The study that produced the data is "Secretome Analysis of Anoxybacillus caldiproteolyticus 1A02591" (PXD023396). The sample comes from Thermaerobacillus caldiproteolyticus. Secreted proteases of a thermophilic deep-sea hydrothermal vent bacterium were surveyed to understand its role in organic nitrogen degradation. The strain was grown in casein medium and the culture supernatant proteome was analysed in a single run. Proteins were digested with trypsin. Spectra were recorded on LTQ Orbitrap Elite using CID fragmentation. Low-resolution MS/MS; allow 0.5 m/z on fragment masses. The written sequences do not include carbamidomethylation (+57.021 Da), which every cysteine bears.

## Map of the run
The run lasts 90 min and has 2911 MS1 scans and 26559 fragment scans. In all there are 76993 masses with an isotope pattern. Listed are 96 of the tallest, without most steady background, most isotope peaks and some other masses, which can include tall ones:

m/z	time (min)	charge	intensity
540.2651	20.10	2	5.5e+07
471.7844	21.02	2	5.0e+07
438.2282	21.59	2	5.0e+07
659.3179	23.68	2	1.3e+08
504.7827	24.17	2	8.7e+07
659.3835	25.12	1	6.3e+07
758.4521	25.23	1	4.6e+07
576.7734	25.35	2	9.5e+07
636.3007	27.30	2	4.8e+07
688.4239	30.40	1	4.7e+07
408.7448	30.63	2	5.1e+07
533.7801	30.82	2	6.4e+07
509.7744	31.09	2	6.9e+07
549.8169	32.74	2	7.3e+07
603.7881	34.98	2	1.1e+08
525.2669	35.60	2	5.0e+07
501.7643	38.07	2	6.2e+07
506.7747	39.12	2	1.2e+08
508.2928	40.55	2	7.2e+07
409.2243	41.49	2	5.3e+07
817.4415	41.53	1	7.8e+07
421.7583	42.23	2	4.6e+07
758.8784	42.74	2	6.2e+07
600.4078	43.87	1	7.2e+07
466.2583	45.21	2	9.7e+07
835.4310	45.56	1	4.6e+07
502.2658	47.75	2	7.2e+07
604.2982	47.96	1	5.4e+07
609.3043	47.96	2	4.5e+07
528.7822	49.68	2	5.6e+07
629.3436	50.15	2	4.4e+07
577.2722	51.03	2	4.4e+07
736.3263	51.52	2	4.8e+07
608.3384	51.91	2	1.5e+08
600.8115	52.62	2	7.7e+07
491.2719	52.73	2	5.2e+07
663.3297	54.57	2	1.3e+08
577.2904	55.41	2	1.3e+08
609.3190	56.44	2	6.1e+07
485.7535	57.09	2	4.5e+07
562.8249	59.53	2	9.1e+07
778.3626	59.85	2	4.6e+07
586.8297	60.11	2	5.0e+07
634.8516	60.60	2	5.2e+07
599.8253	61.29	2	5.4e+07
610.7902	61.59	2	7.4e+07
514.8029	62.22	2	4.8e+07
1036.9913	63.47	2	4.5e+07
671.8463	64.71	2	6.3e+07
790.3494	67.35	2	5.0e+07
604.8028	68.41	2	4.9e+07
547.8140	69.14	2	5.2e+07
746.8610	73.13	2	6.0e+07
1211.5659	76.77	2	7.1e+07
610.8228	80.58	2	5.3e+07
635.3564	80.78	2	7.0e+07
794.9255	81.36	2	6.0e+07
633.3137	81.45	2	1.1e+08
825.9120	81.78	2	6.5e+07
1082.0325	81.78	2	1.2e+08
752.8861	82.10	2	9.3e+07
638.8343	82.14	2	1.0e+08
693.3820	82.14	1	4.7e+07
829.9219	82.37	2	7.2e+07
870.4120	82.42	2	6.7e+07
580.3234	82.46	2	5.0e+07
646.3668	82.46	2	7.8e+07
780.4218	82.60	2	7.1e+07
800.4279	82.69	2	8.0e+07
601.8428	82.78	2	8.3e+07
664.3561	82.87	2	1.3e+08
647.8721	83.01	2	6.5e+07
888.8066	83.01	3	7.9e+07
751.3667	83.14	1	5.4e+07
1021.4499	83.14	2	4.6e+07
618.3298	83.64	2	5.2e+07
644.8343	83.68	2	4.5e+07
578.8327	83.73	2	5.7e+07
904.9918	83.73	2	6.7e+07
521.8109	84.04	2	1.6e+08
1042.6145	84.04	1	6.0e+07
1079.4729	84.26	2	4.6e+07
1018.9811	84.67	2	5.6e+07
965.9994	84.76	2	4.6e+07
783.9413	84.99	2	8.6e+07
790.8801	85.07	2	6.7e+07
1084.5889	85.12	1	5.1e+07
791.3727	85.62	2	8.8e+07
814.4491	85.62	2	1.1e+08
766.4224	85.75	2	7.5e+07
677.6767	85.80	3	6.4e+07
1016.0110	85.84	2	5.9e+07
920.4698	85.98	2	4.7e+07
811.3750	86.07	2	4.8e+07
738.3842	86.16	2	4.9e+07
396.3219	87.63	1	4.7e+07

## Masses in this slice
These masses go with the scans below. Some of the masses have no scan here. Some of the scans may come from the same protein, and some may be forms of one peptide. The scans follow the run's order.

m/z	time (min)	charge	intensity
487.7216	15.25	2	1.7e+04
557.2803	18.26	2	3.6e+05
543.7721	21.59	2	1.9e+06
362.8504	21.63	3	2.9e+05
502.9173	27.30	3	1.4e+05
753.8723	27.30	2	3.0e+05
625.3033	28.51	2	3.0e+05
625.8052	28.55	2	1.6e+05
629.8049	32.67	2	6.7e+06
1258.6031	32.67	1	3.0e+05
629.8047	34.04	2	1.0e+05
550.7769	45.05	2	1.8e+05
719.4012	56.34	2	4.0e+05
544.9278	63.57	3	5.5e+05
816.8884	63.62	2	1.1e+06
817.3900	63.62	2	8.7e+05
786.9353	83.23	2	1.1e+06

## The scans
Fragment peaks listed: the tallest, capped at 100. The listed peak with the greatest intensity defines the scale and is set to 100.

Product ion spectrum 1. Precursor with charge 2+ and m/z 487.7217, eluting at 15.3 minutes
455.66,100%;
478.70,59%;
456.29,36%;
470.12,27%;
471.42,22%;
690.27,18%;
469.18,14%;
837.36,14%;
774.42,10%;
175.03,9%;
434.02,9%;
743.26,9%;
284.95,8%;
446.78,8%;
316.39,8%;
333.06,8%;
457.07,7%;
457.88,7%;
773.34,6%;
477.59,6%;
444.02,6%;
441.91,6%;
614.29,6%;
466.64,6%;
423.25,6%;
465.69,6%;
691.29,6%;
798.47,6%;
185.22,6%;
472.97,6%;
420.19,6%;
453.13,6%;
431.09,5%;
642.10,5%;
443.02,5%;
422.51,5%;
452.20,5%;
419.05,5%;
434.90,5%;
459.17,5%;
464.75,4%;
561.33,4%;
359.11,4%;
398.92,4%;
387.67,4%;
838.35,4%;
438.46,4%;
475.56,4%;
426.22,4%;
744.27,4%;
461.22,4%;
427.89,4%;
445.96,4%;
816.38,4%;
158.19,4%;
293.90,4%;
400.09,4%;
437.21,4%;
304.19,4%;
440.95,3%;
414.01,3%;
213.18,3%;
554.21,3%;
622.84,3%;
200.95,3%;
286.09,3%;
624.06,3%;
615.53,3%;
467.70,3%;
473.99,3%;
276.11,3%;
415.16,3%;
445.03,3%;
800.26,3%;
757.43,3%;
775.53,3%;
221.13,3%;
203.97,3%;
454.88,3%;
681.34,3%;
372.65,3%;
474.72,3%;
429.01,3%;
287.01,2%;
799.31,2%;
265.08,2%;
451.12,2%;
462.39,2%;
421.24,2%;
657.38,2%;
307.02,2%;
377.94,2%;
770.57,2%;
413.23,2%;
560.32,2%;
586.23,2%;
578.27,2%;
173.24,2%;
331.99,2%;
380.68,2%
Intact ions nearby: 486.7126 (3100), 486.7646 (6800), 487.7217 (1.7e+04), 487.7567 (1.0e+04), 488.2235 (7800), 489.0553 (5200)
Proposed sequence: HM[+15.9949]EVEGTR (99%)
Explained peaks:
  175.03 y1
  276.11 y2
  284.95 b2
  333.06 y3
  414.01 b3
  478.70 p-18(2+)
  642.10 b5
  690.27 y6
  691.29 y6 13C
  800.26 b7
  837.36 y7
  838.35 y7 13C

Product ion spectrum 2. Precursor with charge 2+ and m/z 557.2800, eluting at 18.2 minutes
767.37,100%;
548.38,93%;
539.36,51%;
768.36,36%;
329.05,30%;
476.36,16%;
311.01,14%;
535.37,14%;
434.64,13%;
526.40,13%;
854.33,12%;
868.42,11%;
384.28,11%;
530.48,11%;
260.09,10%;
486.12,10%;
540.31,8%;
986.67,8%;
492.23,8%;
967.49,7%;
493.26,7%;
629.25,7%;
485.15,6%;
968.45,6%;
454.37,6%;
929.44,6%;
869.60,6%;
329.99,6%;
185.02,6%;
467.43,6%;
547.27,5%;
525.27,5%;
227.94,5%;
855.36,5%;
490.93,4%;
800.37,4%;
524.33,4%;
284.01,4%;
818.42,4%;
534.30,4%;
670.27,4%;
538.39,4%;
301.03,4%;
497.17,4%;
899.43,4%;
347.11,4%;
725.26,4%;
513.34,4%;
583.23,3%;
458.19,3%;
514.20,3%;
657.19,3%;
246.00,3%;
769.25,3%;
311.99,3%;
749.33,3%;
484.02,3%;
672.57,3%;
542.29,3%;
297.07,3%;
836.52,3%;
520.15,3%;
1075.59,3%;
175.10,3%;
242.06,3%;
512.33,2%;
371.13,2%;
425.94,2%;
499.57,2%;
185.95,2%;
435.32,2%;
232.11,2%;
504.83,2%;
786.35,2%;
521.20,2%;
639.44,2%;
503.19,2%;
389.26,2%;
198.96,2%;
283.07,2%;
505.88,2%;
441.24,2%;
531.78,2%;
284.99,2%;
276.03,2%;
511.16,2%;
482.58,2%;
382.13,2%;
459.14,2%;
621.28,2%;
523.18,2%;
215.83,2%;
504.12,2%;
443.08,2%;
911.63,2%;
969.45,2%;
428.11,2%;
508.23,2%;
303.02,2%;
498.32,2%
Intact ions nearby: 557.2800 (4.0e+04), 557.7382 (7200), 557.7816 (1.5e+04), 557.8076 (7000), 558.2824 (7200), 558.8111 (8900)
Proposed sequence: SGTTPSGHEIK (99%)
Explained peaks:
  246.00 b3
  260.09 y2
  329.05 b4-18
  347.11 b4
  384.28 y7(2+)
  389.26 y3
  434.64 y8(2+)
  476.36 y9-18(2+)
  503.19 a6
  526.40 y4
  548.38 p-18(2+)
  583.23 y5
  670.27 y6
  725.26 b8
  749.33 y7-18
  767.37 y7
  768.36 y7 13C
  854.33 b9
  855.36 b9 13C
  868.42 y8
  869.60 y8 13C
  967.49 b10

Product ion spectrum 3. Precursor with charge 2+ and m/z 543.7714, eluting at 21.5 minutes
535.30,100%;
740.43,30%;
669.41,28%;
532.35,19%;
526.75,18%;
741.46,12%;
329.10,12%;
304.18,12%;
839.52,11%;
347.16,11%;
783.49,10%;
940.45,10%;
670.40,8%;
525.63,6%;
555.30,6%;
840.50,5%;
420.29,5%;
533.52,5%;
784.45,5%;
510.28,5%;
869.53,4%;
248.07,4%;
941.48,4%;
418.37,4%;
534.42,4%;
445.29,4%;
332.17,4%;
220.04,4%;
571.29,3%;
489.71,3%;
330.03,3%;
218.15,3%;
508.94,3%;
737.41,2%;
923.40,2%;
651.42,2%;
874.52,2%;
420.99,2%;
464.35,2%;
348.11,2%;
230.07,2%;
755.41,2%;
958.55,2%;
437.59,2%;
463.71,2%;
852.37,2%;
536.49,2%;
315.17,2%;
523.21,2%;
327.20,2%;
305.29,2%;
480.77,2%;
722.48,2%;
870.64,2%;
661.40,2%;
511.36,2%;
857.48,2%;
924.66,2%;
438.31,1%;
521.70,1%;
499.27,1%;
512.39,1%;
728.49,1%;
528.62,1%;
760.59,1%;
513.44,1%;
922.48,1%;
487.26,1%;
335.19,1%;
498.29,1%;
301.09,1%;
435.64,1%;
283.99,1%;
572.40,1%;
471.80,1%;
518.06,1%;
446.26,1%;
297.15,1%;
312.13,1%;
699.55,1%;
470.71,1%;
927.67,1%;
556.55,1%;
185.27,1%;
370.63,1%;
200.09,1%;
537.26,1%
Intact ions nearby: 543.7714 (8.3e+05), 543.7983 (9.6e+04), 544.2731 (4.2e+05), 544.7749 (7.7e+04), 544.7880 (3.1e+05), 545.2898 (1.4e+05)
Proposed sequence: CSVAHSLNAK (99%)
Explained peaks:
  218.15 y2
  220.04 a2
  230.07 b2-18
  248.07 b2
  329.10 b3-18
  332.17 y3
  347.16 b3
  420.29 y8(2+)
  445.29 y4
  446.26 y4 13C
  532.35 y5
  533.52 y5 13C
  555.30 b5
  651.42 y6-18
  669.41 y6
  670.40 y6 13C
  737.41 b7-18
  740.43 y7
  741.46 y7 13C
  755.41 b7
  839.52 y8
  840.50 y8 13C
  869.53 b8
  870.64 b8 13C
  923.40 b9-17
  940.45 b9
  941.48 b9 13C

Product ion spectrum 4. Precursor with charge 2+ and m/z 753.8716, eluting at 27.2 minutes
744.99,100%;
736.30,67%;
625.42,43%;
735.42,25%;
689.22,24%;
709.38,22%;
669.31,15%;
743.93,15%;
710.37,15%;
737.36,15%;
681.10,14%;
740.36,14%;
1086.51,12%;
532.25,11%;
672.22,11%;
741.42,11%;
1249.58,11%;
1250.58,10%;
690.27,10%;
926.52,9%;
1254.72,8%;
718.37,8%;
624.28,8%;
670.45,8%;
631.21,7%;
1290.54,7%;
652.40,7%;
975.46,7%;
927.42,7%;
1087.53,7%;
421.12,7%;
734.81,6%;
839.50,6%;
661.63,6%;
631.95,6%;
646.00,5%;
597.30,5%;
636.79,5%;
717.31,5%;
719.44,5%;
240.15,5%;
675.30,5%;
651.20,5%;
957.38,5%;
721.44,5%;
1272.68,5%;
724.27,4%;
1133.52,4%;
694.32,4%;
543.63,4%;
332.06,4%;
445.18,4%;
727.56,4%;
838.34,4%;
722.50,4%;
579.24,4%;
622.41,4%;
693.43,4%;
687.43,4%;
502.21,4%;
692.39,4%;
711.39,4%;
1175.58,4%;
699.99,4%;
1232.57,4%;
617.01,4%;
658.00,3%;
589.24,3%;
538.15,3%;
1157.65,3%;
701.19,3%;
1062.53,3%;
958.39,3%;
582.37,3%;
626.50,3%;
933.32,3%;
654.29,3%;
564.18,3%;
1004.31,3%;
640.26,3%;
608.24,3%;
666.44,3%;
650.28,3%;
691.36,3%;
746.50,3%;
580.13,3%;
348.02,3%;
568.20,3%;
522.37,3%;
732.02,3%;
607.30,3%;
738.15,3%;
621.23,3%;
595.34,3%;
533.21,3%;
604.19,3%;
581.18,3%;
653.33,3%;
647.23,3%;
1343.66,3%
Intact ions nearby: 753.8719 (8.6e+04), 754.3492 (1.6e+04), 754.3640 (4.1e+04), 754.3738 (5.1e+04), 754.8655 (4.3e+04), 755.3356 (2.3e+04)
Relative to scan 3, this peptide measures about 420.20 Da heavier. Shared peaks include scan 3's y3, y4, y5, y6, y7 and y8. Moved by the same mass: that scan's b5 to 975.46 (b8 here), b7 to 1175.58 (b10 here).
Proposed sequence: EKYCSVAHSLNAK (99%)
Explained peaks:
  240.15 b2-18
  332.06 y3
  421.12 b3
  445.18 y4
  532.25 y5
  533.21 y5 13C
  564.18 b4-17
  625.42 y11(2+)
  640.26 a5
  650.28 b5-18
  651.20 b5-17
  669.31 y6
  670.45 y6 13C
  689.22 y12(2+)
  740.36 y7
  744.99 p-18(2+)
  838.34 b7
  839.50 y8
  926.52 y9
  927.42 y9 13C
  957.38 b8-18
  975.46 b8
  1062.53 b9
  1086.51 y10
  1087.53 y10 13C
  1175.58 b10
  1232.57 y11-17
  1249.58 y11
  1250.58 y11 13C
  1343.66 b12-17

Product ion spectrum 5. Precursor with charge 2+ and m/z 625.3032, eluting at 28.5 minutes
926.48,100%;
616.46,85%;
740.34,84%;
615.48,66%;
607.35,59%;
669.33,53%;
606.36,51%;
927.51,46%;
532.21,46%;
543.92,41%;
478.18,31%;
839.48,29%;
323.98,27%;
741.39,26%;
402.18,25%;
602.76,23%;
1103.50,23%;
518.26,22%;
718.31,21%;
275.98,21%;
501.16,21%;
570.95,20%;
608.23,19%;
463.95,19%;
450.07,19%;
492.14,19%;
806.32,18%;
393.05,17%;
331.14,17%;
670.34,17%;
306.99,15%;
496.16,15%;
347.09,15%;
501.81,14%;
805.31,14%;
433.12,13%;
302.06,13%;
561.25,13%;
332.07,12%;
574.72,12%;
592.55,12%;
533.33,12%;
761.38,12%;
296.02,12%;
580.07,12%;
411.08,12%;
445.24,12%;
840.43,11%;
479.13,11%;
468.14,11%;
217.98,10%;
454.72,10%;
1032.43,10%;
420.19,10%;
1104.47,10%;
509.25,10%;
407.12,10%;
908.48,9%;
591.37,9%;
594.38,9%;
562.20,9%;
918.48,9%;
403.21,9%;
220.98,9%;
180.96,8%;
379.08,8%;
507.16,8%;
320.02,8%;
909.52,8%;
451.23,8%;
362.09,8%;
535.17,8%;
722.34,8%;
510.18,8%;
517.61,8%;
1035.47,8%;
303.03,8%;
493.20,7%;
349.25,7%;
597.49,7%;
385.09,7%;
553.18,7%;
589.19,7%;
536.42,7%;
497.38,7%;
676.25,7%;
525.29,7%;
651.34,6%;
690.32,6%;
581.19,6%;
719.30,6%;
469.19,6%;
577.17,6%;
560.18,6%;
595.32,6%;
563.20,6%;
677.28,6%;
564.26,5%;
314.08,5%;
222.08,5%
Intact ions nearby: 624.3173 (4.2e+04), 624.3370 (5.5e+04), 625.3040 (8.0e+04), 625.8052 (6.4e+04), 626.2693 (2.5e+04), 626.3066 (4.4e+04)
Relative to scan 3, the neutral mass is about 163.06 Da heavier. Recurring here: that scan's y2, y4, y5, y6, y7, y8 and y8(2+). Moved by the same mass: scan 3's b2 to 411.08 (b3 here), b3 to 510.18 (b4 here), b5 to 718.31 (b6 here), b7 to 918.48 (b8 here), b8 to 1032.43 (b9 here).
Proposed sequence: YCSVAHSLNAK (99%)
Explained peaks:
  217.98 y2
  296.02 a2
  314.08 y3-18
  323.98 b2
  393.05 b3-18
  411.08 b3
  420.19 y8(2+)
  445.24 y4
  463.95 y9(2+)
  492.14 b4-18
  493.20 b4-18 13C
  510.18 b4
  532.21 y5
  533.33 y5 13C
  543.92 y10(2+)
  553.18 a5
  581.19 b5
  616.46 p-18(2+)
  651.34 y6-18
  669.33 y6
  670.34 y6 13C
  690.32 a6
  718.31 b6
  719.30 b6 13C
  722.34 y7-18
  740.34 y7
  741.39 y7 13C
  805.31 b7
  839.48 y8
  840.43 y8 13C
  908.48 y9-18
  918.48 b8
  926.48 y9
  927.51 y9 13C
  1032.43 b9
  1103.50 b10
  1104.47 b10 13C

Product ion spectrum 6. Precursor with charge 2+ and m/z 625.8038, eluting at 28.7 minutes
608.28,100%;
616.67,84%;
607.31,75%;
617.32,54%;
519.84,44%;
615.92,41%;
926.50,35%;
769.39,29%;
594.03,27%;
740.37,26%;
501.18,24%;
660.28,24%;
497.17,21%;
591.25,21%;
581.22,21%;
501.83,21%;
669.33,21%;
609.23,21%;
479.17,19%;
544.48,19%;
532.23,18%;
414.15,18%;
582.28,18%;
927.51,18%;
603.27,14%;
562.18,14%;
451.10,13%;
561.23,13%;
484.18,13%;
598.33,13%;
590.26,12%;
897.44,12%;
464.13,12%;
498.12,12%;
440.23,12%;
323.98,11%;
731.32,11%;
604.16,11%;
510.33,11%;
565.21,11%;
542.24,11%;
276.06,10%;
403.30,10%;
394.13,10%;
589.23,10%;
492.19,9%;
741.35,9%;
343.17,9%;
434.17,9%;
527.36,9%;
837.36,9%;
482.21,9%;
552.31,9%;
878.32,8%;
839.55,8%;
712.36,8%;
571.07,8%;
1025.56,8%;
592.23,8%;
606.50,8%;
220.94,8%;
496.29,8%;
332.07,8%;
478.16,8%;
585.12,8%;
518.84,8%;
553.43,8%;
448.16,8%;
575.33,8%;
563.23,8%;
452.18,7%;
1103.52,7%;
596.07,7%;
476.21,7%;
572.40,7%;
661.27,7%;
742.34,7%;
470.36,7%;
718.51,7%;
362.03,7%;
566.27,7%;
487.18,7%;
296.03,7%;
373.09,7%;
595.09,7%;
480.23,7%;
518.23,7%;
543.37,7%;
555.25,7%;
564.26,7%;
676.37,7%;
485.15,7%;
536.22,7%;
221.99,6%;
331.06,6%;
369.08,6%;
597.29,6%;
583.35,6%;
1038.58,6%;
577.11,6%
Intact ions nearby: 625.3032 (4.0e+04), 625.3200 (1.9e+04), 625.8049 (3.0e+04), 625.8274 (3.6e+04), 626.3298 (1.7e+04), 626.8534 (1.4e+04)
Proposed sequence: YCSVAHSLNAK at M+1 (99%)
Explained peaks:
  296.03 a2
  323.98 b2
  332.07 y3
  482.21 a4
  492.19 b4-18
  532.23 y5
  581.22 b5
  616.67 p-18(2+)
  669.33 y6
  740.37 y7
  741.35 y7 13C
  839.55 y8
  926.50 y9
  927.51 y9 13C
  1103.52 b10

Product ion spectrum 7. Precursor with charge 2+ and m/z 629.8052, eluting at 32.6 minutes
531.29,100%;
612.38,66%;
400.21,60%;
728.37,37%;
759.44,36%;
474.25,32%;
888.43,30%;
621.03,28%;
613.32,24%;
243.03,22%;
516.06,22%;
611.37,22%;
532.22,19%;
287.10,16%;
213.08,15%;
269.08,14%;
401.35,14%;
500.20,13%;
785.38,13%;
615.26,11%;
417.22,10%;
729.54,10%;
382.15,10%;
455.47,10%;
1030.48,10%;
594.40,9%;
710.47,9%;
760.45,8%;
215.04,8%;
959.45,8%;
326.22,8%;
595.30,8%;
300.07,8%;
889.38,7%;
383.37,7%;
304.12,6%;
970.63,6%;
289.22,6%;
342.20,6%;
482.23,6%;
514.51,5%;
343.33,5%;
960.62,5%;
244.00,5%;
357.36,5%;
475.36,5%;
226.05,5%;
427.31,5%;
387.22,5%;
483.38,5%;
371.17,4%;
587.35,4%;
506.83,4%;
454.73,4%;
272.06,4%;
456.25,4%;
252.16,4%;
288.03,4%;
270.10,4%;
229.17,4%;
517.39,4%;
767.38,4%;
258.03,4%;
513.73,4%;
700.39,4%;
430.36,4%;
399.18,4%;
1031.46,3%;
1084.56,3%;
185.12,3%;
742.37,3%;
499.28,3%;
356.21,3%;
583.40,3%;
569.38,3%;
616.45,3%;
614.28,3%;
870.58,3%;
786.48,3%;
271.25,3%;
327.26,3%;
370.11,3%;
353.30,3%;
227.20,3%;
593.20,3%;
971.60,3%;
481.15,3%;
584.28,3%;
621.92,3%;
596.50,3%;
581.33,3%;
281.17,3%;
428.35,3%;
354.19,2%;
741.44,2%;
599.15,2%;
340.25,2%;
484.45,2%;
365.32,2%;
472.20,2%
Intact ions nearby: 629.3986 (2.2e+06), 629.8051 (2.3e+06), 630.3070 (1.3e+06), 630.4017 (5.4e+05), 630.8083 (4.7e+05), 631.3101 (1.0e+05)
Proposed sequence: IDAAEEVGGQNR (99%)
Explained peaks:
  229.17 b2
  289.22 y2
  300.07 b3
  371.17 b4
  399.18 y3-18
  400.21 y3-17
  401.35 y3-17 13C
  417.22 y3
  474.25 y4
  475.36 y4 13C
  482.23 b5-18
  500.20 b5
  516.06 y10(2+)
  531.29 y5
  532.22 y5 13C
  611.37 b6-18
  621.03 p-18(2+)
  700.39 a7
  728.37 b7
  729.54 b7 13C
  741.44 y7-18
  742.37 y7-17
  759.44 y7
  760.45 y7 13C
  767.38 b8-18
  785.38 b8
  786.48 b8 13C
  888.43 y8
  889.38 y8 13C
  959.45 y9
  960.62 y9 13C
  1030.48 y10
  1031.46 y10 13C
  1084.56 b11

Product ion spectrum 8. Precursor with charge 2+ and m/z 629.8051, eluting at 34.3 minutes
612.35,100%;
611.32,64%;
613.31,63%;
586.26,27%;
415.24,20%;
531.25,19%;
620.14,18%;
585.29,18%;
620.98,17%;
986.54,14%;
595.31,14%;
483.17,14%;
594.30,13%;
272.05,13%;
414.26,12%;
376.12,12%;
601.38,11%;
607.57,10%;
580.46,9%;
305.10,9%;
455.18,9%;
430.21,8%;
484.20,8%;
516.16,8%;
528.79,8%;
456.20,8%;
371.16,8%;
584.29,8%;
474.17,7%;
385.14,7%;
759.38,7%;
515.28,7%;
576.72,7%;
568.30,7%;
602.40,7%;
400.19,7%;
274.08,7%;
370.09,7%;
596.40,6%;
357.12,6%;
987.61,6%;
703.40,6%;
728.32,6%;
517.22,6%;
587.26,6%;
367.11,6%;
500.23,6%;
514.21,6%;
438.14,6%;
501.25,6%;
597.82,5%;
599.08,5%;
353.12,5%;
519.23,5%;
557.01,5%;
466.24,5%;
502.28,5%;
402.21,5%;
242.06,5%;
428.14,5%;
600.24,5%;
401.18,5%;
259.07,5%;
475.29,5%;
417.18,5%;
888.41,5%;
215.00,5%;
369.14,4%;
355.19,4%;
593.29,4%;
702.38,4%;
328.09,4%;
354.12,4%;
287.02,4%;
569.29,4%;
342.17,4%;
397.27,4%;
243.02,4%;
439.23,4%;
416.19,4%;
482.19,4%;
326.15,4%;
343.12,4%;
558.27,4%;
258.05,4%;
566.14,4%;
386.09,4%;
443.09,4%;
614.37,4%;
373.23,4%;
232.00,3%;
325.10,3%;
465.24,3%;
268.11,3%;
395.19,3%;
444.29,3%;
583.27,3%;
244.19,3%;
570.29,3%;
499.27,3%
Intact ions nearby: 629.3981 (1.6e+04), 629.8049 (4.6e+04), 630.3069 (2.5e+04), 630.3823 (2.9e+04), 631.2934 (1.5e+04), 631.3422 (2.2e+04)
Same precursor as scan 7, but 2 min later. Recurring here: that scan's b4, b5, b7, y3, y4, y5, y7 and y8.
Proposed sequence: IDAAEEVGGQNR (95%)
Explained peaks:
  272.05 a3 or y2-17
  353.12 b4-18
  371.16 b4
  417.18 y3
  474.17 y4
  482.19 b5-18
  500.23 b5
  531.25 y5
  611.32 b6-18
  728.32 b7
  759.38 y7
  888.41 y8

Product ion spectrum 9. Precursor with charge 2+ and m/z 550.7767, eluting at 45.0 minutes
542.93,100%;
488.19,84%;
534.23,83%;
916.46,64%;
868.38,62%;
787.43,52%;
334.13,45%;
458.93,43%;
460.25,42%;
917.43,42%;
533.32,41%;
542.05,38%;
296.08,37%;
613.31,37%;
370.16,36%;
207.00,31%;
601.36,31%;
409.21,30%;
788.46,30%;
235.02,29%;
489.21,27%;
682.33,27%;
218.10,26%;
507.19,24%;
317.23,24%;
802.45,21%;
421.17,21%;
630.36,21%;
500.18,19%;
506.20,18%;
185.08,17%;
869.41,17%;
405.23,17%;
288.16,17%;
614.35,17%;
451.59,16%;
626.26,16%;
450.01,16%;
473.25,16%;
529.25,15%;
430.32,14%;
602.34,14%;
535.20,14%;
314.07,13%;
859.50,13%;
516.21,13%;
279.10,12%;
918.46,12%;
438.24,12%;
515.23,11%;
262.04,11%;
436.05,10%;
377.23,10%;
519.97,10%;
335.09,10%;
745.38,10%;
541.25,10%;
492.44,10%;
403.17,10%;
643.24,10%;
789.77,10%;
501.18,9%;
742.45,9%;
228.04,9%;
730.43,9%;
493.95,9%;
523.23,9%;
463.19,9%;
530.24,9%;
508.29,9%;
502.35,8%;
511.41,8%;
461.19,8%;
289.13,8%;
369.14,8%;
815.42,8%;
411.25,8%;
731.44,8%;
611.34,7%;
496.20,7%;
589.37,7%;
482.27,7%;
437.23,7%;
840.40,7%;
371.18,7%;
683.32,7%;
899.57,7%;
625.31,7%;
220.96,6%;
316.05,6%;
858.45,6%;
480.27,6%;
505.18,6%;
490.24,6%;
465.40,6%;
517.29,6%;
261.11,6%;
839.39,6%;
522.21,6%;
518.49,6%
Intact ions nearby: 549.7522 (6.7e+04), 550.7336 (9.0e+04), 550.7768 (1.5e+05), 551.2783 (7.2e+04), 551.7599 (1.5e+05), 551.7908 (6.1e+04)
Proposed sequence: ALEGELPEDK (99%)
Explained peaks:
  185.08 b2
  262.04 y2
  314.07 b3
  371.18 b4
  458.93 y8(2+)
  482.27 b5-18
  488.19 y4
  489.21 y4 13C
  500.18 b5
  542.05 p-18(2+)
  601.36 y5
  602.34 y5 13C
  613.31 b6
  614.35 b6 13C
  730.43 y6
  787.43 y7
  788.46 y7 13C
  839.39 b8
  916.46 y8
  917.43 y8 13C

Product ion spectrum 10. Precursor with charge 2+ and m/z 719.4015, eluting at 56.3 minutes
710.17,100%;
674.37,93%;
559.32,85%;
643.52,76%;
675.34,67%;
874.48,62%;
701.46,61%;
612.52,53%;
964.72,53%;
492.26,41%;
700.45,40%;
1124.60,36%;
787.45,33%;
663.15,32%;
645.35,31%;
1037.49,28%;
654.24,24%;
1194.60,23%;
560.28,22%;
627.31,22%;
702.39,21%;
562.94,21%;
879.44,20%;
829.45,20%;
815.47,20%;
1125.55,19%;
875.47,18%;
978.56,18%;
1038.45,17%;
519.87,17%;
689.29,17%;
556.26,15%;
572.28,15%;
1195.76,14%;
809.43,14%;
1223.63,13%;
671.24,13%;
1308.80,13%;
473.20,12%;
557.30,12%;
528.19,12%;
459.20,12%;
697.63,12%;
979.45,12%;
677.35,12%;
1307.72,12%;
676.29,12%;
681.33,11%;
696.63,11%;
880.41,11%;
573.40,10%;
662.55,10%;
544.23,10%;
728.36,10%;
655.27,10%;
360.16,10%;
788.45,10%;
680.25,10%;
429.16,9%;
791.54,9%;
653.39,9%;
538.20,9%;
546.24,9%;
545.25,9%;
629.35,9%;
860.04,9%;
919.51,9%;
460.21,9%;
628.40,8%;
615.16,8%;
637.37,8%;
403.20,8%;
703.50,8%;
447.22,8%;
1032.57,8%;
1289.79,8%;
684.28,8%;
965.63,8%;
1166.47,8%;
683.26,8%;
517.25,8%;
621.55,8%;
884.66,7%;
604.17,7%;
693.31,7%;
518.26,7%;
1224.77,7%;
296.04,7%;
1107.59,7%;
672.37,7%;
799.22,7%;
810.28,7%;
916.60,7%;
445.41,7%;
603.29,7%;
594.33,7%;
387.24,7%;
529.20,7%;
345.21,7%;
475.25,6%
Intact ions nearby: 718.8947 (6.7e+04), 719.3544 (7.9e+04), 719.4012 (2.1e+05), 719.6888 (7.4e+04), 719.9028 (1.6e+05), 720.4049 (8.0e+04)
Proposed sequence: ITVSYSIN[+0.9840]GVAGKK (98%)
Explained peaks:
  296.04 b3-18
  403.20 y4
  546.24 b5-18
  559.32 y6
  560.28 y6 13C
  562.94 y11(2+)
  603.29 y12-18(2+)
  612.52 y12(2+)
  663.15 y13(2+)
  674.37 y7
  710.17 p-18(2+)
  787.45 y8
  788.45 y8 13C
  874.48 y9
  875.47 y9 13C
  879.44 b8
  880.41 b8 13C
  919.51 b9-17
  1037.49 y10
  1038.45 y10 13C
  1107.59 y11-17
  1124.60 y11
  1125.55 y11 13C
  1223.63 y12
  1224.77 y12 13C

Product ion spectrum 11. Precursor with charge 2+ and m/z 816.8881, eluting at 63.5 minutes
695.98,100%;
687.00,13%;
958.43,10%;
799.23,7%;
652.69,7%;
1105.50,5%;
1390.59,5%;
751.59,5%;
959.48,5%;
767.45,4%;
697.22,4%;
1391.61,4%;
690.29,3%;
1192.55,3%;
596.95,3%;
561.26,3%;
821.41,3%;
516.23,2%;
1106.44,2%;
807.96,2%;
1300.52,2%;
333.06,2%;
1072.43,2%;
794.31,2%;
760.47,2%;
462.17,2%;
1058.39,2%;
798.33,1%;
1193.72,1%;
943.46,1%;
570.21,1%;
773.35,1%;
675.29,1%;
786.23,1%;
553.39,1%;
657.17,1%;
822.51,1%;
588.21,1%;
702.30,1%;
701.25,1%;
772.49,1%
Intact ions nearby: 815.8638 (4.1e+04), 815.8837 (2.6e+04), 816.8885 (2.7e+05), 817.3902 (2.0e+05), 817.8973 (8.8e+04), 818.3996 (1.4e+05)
Compared with scan 1, the neutral mass is about 658.33 Da heavier. The peaks in common include scan 1's y6. Shifted by that mass: scan 1's b3 to 1072.43 (b9 here), b5 to 1300.52 (b11 here).
Proposed sequence: LEPTSFHMEVEGTR (99%)
Explained peaks:
  462.17 y4
  561.26 y5
  596.95 y10(2+)
  675.29 b6
  687.00 y12-18(2+)
  690.29 y6
  695.98 y12(2+)
  794.31 b7-18
  807.96 p-18(2+)
  821.41 y7
  822.51 y7 13C
  958.43 y8
  959.48 y8 13C
  1072.43 b9
  1105.50 y9
  1106.44 y9 13C
  1192.55 y10
  1193.72 y10 13C
  1300.52 b11
  1390.59 y12
  1391.61 y12 13C

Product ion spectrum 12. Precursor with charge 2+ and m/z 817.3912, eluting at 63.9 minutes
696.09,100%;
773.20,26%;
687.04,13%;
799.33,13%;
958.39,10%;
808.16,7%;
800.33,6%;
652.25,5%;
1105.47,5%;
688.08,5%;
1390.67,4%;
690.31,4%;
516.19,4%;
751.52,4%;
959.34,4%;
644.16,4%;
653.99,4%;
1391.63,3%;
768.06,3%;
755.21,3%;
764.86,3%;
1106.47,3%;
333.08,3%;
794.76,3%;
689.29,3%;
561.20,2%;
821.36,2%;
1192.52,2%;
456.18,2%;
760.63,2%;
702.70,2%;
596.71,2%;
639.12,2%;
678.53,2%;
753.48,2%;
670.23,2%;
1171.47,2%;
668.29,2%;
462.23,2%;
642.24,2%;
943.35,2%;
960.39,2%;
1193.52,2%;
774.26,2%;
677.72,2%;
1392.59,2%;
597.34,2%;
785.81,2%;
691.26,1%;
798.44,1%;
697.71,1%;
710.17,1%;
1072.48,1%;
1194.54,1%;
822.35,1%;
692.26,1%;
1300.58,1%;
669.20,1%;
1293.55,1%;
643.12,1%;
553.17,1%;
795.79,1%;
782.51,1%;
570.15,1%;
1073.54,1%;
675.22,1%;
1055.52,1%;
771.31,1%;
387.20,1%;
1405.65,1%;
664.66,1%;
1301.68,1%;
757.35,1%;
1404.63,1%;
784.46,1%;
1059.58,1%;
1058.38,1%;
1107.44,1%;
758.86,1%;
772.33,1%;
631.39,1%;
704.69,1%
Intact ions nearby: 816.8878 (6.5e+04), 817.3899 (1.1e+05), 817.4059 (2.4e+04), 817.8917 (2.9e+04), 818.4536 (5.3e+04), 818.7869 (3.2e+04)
Proposed sequence: LEPTSFHMEVEGTR at M+1 (99%)
Explained peaks:
  333.08 y3
  561.20 y5
  596.71 y10(2+)
  687.04 y12-18(2+)
  690.31 y6
  691.26 y6 13C
  696.09 y12(2+)
  821.36 y7
  822.35 y7 13C
  958.39 y8
  959.34 y8 13C
  1105.47 y9
  1106.47 y9 13C
  1192.52 y10
  1193.52 y10 13C
  1390.67 y12
  1391.63 y12 13C

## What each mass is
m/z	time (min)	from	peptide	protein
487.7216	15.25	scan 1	HM[+15.9949]EVEGTR	Putative redox protein (A0A7V9Z8D0)
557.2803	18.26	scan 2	SGTTPSGHEIK	Putative redox protein (A0A7V9Z8D0)
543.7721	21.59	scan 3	CSVAHSLNAK	Putative redox protein (A0A7V9Z8D0)
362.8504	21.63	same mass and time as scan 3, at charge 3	CSVAHSLNAK	Putative redox protein (A0A7V9Z8D0)
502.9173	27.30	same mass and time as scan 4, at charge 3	EKYCSVAHSLNAK	Putative redox protein (A0A7V9Z8D0)
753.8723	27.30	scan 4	EKYCSVAHSLNAK	Putative redox protein (A0A7V9Z8D0)
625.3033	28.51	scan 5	YCSVAHSLNAK	Putative redox protein (A0A7V9Z8D0)
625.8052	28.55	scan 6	YCSVAHSLNAK at M+1	Putative redox protein (A0A7V9Z8D0)
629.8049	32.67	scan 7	IDAAEEVGGQNR	Putative redox protein (A0A7V9Z8D0)
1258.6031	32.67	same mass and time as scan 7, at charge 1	IDAAEEVGGQNR	Putative redox protein (A0A7V9Z8D0)
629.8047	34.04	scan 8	IDAAEEVGGQNR	Putative redox protein (A0A7V9Z8D0)
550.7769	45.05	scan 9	ALEGELPEDK	Putative redox protein (A0A7V9Z8D0)
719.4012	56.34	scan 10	ITVSYSIN[+0.9840]GVAGKK	Putative redox protein (A0A7V9Z8D0)
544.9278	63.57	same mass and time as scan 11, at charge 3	LEPTSFHMEVEGTR	Putative redox protein (A0A7V9Z8D0)
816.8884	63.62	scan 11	LEPTSFHMEVEGTR	Putative redox protein (A0A7V9Z8D0)
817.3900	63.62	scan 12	LEPTSFHMEVEGTR at M+1	Putative redox protein (A0A7V9Z8D0)
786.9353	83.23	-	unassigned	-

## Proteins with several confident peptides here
- Scans 1, 2, 3, 4, 5, 6, 7, 8, 9, 10, 11 and 12: 9 peptides of Putative redox protein (HNR31_002658, A0A7V9Z8D0, Thermaerobacillus caldiproteolyticus). These scans cover residues 14-36, 65-78, 94-103 and 113-139 of its 141 residues.